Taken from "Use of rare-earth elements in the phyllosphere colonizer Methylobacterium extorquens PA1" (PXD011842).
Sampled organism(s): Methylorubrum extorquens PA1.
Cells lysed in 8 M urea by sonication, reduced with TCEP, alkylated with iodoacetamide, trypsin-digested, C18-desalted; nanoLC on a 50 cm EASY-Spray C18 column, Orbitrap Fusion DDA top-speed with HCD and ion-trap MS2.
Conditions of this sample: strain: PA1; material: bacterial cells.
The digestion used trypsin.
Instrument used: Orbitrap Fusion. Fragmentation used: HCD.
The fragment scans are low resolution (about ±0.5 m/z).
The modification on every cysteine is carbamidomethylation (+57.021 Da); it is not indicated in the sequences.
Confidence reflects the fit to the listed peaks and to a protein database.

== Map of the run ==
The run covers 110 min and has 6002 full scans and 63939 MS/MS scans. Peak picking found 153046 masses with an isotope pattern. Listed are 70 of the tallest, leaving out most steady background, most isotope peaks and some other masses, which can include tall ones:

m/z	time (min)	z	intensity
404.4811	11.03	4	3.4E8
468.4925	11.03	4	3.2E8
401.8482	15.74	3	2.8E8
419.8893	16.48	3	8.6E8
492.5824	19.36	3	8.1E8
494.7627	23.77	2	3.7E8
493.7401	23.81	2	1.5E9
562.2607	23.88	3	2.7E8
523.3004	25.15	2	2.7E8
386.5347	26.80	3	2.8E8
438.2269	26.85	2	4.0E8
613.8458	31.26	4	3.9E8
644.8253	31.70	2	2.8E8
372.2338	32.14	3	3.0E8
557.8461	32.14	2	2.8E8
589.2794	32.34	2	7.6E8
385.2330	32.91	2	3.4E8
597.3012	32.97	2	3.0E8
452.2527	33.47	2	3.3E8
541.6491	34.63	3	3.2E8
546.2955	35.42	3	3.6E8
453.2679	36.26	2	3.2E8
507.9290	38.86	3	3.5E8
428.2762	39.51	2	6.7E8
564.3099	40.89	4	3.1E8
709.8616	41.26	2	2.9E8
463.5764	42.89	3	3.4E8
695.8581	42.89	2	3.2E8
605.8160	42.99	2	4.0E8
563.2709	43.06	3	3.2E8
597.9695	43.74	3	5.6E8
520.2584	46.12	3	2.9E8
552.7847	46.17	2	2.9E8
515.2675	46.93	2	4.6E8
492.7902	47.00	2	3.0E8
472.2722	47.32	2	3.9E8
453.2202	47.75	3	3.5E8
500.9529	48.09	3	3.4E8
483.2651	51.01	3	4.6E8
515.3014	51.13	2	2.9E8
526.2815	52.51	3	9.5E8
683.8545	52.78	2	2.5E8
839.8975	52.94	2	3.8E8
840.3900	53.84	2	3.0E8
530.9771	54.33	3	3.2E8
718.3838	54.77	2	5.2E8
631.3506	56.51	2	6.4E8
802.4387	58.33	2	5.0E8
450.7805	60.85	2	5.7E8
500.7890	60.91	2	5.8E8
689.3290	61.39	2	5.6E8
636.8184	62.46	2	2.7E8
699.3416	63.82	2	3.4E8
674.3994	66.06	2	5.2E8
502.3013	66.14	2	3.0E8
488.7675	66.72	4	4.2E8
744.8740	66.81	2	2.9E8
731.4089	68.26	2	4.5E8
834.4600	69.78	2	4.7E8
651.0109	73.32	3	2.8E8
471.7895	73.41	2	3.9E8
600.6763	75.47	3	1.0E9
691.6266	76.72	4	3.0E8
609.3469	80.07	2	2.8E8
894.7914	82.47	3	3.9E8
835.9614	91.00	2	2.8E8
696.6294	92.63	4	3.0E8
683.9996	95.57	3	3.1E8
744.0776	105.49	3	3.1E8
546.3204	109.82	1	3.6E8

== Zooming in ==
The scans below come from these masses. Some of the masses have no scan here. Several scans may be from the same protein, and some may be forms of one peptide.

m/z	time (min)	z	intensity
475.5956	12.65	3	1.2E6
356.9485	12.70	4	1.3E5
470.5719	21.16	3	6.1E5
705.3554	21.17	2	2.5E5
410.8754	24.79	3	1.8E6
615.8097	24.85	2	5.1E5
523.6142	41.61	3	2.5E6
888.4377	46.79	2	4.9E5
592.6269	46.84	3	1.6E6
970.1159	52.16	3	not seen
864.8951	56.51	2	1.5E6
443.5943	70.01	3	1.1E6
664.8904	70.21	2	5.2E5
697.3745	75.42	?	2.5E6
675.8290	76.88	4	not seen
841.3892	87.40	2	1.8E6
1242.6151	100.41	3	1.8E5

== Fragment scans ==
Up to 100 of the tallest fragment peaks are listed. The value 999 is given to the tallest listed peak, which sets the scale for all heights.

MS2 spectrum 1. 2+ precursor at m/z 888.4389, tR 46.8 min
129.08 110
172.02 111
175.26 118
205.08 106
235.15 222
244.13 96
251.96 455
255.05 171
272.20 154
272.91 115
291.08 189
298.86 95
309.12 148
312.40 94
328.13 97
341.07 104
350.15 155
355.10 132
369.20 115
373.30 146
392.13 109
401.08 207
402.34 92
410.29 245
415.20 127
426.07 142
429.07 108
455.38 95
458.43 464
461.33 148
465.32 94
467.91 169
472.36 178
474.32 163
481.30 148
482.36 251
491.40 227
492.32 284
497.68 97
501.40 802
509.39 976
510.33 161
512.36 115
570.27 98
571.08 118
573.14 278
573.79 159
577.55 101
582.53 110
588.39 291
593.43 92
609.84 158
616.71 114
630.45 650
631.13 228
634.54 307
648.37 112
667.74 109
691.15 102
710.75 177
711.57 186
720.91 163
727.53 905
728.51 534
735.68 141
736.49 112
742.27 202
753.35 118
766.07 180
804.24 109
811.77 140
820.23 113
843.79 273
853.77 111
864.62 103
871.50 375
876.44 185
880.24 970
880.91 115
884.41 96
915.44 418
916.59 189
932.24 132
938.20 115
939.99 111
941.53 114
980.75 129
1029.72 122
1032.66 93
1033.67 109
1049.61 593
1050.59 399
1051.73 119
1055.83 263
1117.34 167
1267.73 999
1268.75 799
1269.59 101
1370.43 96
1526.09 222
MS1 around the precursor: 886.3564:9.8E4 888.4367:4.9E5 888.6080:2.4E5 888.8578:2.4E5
Peptide call: HNGTVPDVNDPVNLER [high]
Peak assignments:
ion	m/z
y1+	175.26
y5+	630.45
y6+	727.53
y11+	1267.73
y11++	634.54
y15++	820.23
b3+	309.12
b4+	410.29
b5+	509.39
b10+	1049.61
b2-NH3+	235.15
b5-H2O+	491.40
b5-NH3+	492.32
b6-H2O+	588.39
a5+	481.30
b5+ 13C	510.33
y6+ 13C	728.51
b10+ 13C	1050.59
y11+ 13C	1268.75

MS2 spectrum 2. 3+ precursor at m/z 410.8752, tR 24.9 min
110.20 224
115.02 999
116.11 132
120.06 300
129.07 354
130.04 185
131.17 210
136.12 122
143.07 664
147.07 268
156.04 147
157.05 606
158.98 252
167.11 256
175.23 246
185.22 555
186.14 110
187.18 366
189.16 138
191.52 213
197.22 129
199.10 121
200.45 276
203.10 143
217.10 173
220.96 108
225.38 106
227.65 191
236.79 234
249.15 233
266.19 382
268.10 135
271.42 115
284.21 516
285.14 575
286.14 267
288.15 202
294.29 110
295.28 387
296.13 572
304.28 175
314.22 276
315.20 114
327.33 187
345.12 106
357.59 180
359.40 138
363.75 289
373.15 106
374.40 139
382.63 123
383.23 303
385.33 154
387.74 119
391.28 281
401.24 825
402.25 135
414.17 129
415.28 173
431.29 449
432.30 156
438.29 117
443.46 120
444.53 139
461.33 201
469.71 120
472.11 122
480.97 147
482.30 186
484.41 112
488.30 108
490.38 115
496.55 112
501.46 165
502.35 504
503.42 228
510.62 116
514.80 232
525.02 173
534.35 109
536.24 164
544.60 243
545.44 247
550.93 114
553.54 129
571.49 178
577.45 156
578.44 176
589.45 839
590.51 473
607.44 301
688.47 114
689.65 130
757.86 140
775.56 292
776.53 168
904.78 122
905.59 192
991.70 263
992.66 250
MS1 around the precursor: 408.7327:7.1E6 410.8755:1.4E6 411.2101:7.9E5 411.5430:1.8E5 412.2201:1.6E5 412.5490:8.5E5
Peptide call: AAPSESVSAFHK [high]
Peak assignments:
ion	m/z
y1+	147.07
y2+	284.21
y3+	431.29
y4+	502.35
y5+	589.45
y5++	295.28
y6+	688.47
y7+	775.56
y9++	496.55
b2+	143.07
b4+	327.33
y1-H2O+	129.07
y2-H2O+	266.19
b5-H2O+	438.29
a2+	115.02
imm H	110.20
imm F	120.06
y3+ 13C	432.30
y4+ 13C	503.42
y7+ 13C	776.53

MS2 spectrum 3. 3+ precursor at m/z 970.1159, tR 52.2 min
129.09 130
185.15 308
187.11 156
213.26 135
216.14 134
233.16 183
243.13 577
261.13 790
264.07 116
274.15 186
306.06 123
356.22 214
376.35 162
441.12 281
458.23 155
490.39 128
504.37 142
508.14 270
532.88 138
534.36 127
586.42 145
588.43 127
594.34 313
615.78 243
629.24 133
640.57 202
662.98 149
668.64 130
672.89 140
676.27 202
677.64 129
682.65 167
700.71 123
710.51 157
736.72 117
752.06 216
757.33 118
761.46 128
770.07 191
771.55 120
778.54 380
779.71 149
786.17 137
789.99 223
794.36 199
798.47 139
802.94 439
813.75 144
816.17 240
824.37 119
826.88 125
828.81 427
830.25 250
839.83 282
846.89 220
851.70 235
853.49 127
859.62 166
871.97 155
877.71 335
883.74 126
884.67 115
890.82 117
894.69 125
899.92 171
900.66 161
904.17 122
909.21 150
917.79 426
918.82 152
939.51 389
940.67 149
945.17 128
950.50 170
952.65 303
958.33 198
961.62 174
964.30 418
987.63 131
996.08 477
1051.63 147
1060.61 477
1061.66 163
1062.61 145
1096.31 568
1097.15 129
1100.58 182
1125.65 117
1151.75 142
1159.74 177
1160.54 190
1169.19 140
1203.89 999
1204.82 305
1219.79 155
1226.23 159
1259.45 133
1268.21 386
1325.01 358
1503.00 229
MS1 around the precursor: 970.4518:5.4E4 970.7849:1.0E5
Peptide call: EMLESQAEICSKPSASFDETHEALAK [high]
Peak assignments:
ion	m/z
y10+	1160.54
y14++	752.06
y15++	816.17
y16++	859.62
y17++	939.51
y18++	996.08
y19++	1060.61
y20++	1096.31
y22++	1203.89
y22+++	802.94
y23++	1268.21
y24++	1325.01
b2+	261.13
y1-H2O+	129.09
b2-H2O+	243.13
b3-H2O+	356.22
a2+	233.16
parent-H2O+++	964.30

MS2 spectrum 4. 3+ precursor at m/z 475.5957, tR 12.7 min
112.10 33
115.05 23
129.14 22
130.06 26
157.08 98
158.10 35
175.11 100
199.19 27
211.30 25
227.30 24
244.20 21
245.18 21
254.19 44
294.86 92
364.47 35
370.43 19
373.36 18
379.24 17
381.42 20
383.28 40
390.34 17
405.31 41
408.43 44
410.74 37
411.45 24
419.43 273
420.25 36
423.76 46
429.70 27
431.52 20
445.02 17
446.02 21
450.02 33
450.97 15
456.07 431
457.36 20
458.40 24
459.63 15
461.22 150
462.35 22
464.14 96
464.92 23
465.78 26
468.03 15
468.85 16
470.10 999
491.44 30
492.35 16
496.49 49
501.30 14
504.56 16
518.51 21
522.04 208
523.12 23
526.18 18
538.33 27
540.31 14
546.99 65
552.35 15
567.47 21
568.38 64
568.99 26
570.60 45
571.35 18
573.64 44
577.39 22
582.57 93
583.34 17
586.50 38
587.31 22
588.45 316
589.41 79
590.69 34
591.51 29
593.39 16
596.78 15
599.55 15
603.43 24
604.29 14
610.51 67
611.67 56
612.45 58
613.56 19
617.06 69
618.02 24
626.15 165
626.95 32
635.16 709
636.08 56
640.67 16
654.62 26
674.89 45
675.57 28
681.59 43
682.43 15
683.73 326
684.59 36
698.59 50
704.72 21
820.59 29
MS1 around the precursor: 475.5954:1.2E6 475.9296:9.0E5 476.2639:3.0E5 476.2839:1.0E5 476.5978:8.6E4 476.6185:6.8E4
Peptide call: RPELNARPTGASR [high]
Peak assignments:
ion	m/z
y1+	175.11
y5+	491.44
y6+	588.45
y6++	294.86
y10++	522.04
y12++	635.16
b3+	383.28
b4+	496.49
b5+	610.51
b6+	681.59
b7++	419.43
b11++	582.57
y1-H2O+	157.08
b12++ or y12-H2O++	626.15
y6+ 13C	589.41
b6+ 13C	682.43

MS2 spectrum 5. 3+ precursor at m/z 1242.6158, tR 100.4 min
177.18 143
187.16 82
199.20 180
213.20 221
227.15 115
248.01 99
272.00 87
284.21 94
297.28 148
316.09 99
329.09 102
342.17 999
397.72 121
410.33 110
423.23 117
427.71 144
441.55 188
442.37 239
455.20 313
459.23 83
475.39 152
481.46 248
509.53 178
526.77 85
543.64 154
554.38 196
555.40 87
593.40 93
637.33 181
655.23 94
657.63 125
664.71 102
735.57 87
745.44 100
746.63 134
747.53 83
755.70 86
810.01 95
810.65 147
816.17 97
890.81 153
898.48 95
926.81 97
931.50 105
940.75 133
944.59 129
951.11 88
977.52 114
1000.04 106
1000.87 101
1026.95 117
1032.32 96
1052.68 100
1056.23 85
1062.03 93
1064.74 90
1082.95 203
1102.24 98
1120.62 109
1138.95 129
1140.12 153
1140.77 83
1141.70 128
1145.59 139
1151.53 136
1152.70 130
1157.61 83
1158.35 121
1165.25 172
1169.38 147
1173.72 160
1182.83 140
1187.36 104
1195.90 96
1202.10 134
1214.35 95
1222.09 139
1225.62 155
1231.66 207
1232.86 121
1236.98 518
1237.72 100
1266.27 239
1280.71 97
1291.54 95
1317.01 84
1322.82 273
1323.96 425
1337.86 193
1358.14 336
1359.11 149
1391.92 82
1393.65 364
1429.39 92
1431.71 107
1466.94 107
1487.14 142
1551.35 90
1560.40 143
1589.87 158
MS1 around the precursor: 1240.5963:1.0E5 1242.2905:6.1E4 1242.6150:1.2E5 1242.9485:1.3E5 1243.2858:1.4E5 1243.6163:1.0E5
Peptide call: LLDLVAEDAAALGCN(deam)AQIAHALTITECGSSADGQIR [low]; else LLDLVAEDAAALGCNAQ(deam)IAHALTITECGSSADGQIR [very low]
Localization is not certain.
Peak assignments (best match):
ion	m/z
y12+	1280.71
y13+	1393.65
y20++	1064.74
y22++	1157.61
y23++	1237.72
y24++	1266.27
y25++	1322.82
y26++	1358.14
y28++	1429.39
y30++	1551.35
b2+	227.15
b3+	342.17
b4+	455.20
b5+	554.38
a2+	199.20
parent-H2O+++	1236.98
b5+ 13C	555.40

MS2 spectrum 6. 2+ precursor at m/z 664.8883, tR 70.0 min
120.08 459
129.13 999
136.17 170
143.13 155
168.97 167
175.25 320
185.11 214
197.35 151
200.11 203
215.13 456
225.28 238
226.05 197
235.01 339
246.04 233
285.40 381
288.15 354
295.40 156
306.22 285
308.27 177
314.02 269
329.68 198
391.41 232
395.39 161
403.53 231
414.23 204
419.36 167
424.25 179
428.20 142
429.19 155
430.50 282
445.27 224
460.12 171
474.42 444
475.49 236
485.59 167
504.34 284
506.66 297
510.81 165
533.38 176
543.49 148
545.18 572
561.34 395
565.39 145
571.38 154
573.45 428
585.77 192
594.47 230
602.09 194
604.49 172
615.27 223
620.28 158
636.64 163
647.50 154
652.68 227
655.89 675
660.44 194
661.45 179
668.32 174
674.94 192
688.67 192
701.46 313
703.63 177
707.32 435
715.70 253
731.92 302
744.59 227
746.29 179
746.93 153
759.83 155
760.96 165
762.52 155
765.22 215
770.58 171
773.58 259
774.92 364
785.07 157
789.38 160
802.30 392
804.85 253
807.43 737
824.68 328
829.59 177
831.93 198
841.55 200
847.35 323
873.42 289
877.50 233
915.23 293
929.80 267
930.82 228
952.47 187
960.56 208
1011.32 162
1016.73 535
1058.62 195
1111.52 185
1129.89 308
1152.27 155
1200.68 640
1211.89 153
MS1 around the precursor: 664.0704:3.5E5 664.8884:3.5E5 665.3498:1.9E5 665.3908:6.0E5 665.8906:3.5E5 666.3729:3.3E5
Peptide call: KALSGVIDWLAR [high]
Peak assignments:
ion	m/z
y1+	175.25
y4+	545.18
y5+	660.44
y6+	773.58
y8+	929.80
y9+	1016.73
y10+	1129.89
y11+	1200.68
b2+	200.11
b3-H2O+	295.40
a3+	285.40
parent-H2O++	655.89

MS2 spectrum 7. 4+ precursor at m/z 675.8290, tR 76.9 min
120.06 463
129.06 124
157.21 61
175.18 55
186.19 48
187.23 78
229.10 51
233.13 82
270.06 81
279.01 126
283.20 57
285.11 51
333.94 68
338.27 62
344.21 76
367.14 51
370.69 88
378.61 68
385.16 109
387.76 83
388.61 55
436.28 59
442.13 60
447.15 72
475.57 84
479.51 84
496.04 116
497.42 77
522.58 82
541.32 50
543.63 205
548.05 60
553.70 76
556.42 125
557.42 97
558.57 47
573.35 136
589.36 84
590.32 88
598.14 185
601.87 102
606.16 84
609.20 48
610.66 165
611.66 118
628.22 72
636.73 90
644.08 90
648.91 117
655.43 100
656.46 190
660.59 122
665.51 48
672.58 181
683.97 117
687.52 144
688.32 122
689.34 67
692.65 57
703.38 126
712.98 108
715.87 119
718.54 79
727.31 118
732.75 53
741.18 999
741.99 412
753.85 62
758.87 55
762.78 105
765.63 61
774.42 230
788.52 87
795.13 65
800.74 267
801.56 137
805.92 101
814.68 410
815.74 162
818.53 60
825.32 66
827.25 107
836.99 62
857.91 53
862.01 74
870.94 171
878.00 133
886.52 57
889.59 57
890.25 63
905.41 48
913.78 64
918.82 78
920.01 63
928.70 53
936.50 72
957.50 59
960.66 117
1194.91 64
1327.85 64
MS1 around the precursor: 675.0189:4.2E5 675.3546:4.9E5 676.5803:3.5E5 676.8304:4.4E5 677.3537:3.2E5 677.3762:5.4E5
Peptide call: TRAEDPEHGLIFNFLADSPDSSGPK [high]
Peak assignments:
ion	m/z
y6+	590.32
y7+	687.52
y8+	774.42
y8++	387.76
y9+	889.59
y10+	960.66
b5+	573.35
b8+	936.50
b9++	497.42
b12++	683.97
b13++	741.18
b14++	814.68
b14+++	543.63
b15++	870.94
y3-H2O+	283.20
b11++ or y12++	610.66
imm F	120.06

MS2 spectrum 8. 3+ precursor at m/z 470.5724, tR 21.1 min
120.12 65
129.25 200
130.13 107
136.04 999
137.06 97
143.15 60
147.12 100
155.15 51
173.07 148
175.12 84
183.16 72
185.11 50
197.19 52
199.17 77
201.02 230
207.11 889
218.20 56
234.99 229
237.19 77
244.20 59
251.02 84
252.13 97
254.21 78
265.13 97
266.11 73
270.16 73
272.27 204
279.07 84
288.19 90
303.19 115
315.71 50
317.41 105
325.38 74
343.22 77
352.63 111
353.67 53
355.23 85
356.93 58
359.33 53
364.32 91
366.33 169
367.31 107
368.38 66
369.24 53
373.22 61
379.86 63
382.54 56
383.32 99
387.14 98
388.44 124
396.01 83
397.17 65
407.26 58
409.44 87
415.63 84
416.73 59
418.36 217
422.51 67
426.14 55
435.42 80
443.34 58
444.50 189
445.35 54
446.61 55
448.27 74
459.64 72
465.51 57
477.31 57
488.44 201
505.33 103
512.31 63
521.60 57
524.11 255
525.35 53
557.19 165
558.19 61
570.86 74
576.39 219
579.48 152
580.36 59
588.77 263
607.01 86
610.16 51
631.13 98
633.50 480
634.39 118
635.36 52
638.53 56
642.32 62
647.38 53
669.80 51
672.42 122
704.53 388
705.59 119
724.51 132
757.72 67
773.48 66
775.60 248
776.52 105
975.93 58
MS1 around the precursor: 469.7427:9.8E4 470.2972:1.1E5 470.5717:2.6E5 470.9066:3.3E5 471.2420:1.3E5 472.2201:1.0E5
Peptide call: AYEASLAAGGSERK [high]
Peak assignments:
ion	m/z
y1+	147.12
y2+	303.19
y5+	576.39
y6+	633.50
y6++	317.41
y7+	704.53
y8+	775.60
y8++	388.44
y10++	488.44
y11++	524.11
y12++	588.77
b3+	364.32
b4+	435.42
y1-H2O+	129.25
a2+	207.11
imm Y	136.04
y6+ 13C	634.39
y7+ 13C	705.59
y8+ 13C	776.52

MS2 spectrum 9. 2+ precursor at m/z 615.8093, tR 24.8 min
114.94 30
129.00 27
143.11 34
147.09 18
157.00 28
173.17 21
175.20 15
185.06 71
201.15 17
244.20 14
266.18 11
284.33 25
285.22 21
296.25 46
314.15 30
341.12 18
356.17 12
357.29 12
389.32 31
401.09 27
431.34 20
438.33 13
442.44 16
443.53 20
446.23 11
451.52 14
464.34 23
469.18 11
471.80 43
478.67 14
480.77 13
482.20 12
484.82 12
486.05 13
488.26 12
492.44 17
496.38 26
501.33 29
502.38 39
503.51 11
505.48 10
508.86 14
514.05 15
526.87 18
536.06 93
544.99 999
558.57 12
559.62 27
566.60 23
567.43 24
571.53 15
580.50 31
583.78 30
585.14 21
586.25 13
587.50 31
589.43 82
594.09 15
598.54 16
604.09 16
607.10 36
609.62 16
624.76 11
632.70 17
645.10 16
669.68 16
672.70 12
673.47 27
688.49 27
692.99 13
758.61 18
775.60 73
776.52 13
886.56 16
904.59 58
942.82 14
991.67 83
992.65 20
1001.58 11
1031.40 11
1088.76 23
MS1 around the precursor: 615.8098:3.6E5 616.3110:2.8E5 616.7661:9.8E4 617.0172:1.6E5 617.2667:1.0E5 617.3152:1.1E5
Same neutral mass as scan 2, at another charge and at about the same time. The peaks in common include scan 2's b2+, y2+, y4+, y5+, y6+, y7+ and y9++.
Peptide call: AAPSESVSAFHK [high]
Peak assignments:
ion	m/z
y2+	284.33
y4+	502.38
y5+	589.43
y6+	688.49
y7+	775.60
y8+	904.59
y9+	991.67
y9++	496.38
y10+	1088.76
y10++	544.99
y11++	580.50
b2+	143.11
y10-H2O++	536.06
parent-H2O++	607.10
y4+ 13C	503.51
y7+ 13C	776.52
y9+ 13C	992.65

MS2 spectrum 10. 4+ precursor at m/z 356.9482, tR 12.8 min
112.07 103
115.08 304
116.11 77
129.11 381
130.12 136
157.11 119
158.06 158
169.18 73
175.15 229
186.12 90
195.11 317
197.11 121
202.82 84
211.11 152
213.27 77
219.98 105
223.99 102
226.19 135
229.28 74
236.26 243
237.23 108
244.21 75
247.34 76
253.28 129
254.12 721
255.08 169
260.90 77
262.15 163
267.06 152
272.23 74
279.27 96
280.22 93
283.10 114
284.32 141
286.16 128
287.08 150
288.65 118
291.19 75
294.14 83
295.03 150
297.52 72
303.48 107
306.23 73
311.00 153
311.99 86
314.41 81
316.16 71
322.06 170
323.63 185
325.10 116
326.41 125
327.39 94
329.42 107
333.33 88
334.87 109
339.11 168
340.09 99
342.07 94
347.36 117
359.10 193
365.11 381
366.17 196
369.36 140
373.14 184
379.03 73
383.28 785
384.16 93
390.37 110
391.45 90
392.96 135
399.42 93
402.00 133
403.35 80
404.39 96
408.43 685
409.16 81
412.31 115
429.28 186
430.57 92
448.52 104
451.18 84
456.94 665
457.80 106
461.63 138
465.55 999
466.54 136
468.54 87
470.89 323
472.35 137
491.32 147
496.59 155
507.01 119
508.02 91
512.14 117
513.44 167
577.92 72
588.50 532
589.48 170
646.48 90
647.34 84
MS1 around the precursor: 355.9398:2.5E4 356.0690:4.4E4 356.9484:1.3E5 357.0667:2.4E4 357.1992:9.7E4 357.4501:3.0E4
Same neutral mass as scan 4, at another charge and at about the same time. Shared peaks include that scan's b3+, y1+, y5+ and y6+.
Peptide call: RPELNARPTGASR [high]
Peak assignments:
ion	m/z
y1+	175.15
y2+	262.15
y3+	333.33
y4+	390.37
y5+	491.32
y6+	588.50
y8++	408.43
y9++	465.55
b2+	254.12
b3+	383.28
y2-H2O+	244.21
y3-NH3+	316.16
a1+	129.11
a2+	226.19
b10+++ or b3-H2O+	365.11
b3+ 13C	384.16
y6+ 13C	589.48

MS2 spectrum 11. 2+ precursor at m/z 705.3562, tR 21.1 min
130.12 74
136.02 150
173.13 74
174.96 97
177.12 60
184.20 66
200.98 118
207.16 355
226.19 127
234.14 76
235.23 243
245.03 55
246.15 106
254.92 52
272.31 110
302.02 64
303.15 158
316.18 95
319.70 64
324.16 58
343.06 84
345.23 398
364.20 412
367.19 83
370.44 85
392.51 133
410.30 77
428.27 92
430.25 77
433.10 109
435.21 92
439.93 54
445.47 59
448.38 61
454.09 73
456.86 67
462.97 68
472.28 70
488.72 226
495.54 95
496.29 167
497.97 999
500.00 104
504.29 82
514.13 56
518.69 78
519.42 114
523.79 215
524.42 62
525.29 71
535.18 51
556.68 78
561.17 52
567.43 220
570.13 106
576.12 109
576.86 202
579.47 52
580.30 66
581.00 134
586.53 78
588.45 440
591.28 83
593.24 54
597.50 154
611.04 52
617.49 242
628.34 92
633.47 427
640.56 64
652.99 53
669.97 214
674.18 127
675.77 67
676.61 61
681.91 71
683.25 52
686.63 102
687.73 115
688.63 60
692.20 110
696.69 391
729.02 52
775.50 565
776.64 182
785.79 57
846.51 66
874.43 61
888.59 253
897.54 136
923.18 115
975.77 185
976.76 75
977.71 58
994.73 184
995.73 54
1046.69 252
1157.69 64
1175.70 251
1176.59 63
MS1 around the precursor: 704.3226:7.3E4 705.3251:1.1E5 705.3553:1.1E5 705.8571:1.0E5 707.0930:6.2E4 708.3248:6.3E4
Same neutral mass as scan 8, at another charge and at about the same time. Recurring here: scan 8's b3+, b4+, y6+, y8+, y11++ and y12++.
Peptide call: AYEASLAAGGSERK [high]
Peak assignments:
ion	m/z
y4+	519.42
y6+	633.47
y8+	775.50
y9+	888.59
y11+	1046.69
y11++	523.79
y12+	1175.70
y12++	588.45
y13++	669.97
b2+	235.23
b3+	364.20
b4+	435.21
y1-NH3+	130.12
y12-H2O+	1157.69
b5-H2O+	504.29
a2+	207.16
parent-H2O++	696.69
imm Y	136.02
y8+ 13C	776.64
y12+ 13C	1176.59

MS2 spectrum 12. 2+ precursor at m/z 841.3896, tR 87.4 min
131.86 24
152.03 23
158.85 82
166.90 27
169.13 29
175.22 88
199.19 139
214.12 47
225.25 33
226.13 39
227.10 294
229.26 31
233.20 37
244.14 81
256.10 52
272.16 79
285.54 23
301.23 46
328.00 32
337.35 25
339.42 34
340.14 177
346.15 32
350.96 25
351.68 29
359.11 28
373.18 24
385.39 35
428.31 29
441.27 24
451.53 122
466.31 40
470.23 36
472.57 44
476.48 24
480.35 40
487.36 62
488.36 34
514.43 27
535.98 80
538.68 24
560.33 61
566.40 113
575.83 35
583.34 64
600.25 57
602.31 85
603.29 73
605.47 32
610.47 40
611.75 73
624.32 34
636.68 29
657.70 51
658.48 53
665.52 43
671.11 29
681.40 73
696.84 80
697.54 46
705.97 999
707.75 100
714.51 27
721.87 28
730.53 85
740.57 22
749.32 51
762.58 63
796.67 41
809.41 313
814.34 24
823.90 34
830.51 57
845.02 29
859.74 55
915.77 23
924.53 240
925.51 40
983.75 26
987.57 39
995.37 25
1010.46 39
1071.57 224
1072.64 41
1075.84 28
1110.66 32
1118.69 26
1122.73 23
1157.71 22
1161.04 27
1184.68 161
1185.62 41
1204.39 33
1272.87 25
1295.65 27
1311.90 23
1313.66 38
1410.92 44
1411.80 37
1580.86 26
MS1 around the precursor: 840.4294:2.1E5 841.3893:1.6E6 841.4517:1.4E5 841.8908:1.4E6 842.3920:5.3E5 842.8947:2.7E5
Peptide call: TGLPELFDGADDFER [high]
Peak assignments:
ion	m/z
y1+	175.22
y3+	451.53
y4+	566.40
y5+	681.40
y7+	809.41
y8+	924.53
y9+	1071.57
y10+	1184.68
y11+	1313.66
y12++	705.97
y14+	1580.86
y11-H2O+	1295.65
y12-H2O++	696.84
b5-H2O+	480.35
b7-H2O+	740.57
a3+	244.14
a7+	730.53
y8+ 13C	925.51
y9+ 13C	1072.64
y10+ 13C	1185.62

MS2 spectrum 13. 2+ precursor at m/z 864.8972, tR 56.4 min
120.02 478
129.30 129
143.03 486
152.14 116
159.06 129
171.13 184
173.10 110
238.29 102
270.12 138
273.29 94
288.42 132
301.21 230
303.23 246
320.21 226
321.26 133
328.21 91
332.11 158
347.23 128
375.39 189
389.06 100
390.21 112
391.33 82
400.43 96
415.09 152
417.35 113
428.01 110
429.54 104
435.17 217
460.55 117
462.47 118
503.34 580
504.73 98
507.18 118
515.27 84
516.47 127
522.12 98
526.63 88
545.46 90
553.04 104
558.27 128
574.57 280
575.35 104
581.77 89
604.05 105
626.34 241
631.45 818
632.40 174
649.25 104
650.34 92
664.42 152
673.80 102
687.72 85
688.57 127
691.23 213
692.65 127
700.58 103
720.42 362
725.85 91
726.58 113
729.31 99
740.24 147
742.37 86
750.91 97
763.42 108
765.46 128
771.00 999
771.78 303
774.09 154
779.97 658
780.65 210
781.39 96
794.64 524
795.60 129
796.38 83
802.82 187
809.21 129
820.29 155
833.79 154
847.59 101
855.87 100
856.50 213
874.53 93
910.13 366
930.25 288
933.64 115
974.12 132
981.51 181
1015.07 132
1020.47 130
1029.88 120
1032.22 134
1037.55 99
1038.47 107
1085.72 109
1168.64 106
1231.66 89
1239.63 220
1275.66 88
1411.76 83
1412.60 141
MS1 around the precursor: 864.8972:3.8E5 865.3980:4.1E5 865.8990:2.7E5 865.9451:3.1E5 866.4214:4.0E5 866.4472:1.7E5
Peptide call: AVFGDDSQDYGASLQR [high]
Peak assignments:
ion	m/z
y2+	303.23
y4+	503.34
y6+	631.45
y7+	794.64
y9+	1037.55
y11+	1239.63
y13+	1411.76
y14++	779.97
b2+	171.13
b4+	375.39
y14-H2O++	771.00
a4+	347.23
a7+	664.42
parent-H2O++	855.87
imm F	120.02
y6+ 13C	632.40
y7+ 13C	795.60

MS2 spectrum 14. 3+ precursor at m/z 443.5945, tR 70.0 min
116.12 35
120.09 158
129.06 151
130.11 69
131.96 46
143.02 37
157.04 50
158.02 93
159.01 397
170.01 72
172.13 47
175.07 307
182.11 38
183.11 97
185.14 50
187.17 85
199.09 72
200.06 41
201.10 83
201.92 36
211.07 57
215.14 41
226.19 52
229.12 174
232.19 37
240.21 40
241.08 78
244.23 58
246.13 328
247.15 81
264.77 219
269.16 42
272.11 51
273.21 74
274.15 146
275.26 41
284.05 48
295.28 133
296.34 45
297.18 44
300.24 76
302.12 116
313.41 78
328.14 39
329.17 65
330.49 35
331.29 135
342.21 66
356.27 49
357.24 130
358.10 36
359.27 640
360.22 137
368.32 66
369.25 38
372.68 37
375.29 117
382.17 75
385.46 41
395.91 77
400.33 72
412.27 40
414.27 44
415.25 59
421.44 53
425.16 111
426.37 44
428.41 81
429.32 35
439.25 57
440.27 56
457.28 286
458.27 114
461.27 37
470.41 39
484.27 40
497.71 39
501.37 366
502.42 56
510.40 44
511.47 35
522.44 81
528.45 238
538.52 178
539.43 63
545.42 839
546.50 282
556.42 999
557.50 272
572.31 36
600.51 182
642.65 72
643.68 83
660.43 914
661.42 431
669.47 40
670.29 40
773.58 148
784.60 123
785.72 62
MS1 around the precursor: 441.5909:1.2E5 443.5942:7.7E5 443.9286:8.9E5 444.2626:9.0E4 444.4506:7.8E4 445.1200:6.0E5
Same neutral mass as scan 6, in a different charge state and at about the same time. The peaks in common include scan 6's y1+, y4+, y5+ and y6+.
Peptide call: KALSGVIDWLAR [high]
Peak assignments:
ion	m/z
y1+	175.07
y2+	246.13
y3+	359.27
y4+	545.42
y5+	660.43
y6+	773.58
b4+	400.33
b5+	457.28
b6+	556.42
b7+	669.47
b8+	784.60
b3-H2O+	295.28
b5++ or y2-NH3+	229.12
imm W	159.01
y3+ 13C	360.22
b5+ 13C	458.27
y4+ 13C	546.50
b6+ 13C	557.50
y5+ 13C	661.42
b8+ 13C	785.72

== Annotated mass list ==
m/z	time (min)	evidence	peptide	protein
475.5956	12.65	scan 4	RPELNARPTGASR	Putative glutamate--cysteine ligase 2 (A0AAX3WEC7)
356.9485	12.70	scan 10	RPELNARPTGASR	Putative glutamate--cysteine ligase 2 (A0AAX3WEC7)
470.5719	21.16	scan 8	AYEASLAAGGSERK	Putative glutamate--cysteine ligase 2 (A0AAX3WEC7)
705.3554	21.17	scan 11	AYEASLAAGGSERK	Putative glutamate--cysteine ligase 2 (A0AAX3WEC7)
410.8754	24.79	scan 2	AAPSESVSAFHK	Putative glutamate--cysteine ligase 2 (A0AAX3WEC7)
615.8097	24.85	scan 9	AAPSESVSAFHK	Putative glutamate--cysteine ligase 2 (A0AAX3WEC7)
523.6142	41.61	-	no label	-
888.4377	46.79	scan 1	HNGTVPDVNDPVNLER	Zinc-ribbon domain-containing protein (A0A2N9ARC5)
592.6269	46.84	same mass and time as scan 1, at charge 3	HNGTVPDVNDPVNLER	Zinc-ribbon domain-containing protein (A0A2N9ARC5)
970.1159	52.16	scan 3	EMLESQAEICSKPSASFDETHEALAK	Putative glutamate--cysteine ligase 2 (A0AAX3WEC7)
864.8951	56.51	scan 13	AVFGDDSQDYGASLQR	Zinc-ribbon domain-containing protein (A0A2N9ARC5)
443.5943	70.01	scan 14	KALSGVIDWLAR	Putative glutamate--cysteine ligase 2 (A0AAX3WEC7)
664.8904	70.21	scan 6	KALSGVIDWLAR	Putative glutamate--cysteine ligase 2 (A0AAX3WEC7)
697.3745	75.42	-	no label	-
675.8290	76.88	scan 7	TRAEDPEHGLIFNFLADSPDSSGPK	Zinc-ribbon domain-containing protein (A0A2N9ARC5)
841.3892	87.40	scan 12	TGLPELFDGADDFER	Putative glutamate--cysteine ligase 2 (A0AAX3WEC7)
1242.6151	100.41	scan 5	LLDLVAEDAAALGCN(deam)AQIAHALTITECGSSADGQIR (only a guess)	Putative glutamate--cysteine ligase 2 (A0AAX3WEC7), if the peptide is right

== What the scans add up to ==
- Scans 1, 7 and 13: 3 peptides of Zinc-ribbon domain-containing protein (TK0001_3289, A0A2N9ARC5, Methylorubrum extorquens). These scans cover residues 91-106, 130-154 and 218-233 of its 358 residues.
- Scans 2, 3, 4, 6, 8, 9, 10, 11, 12 and 14: 6 peptides of Putative glutamate--cysteine ligase 2 (KEC54_26625, A0AAX3WEC7, Methylorubrum extorquens). These scans cover residues 22-33, 45-70, 184-198, 259-271 and 344-368 of its 375 residues. Scan 5 may belong here too.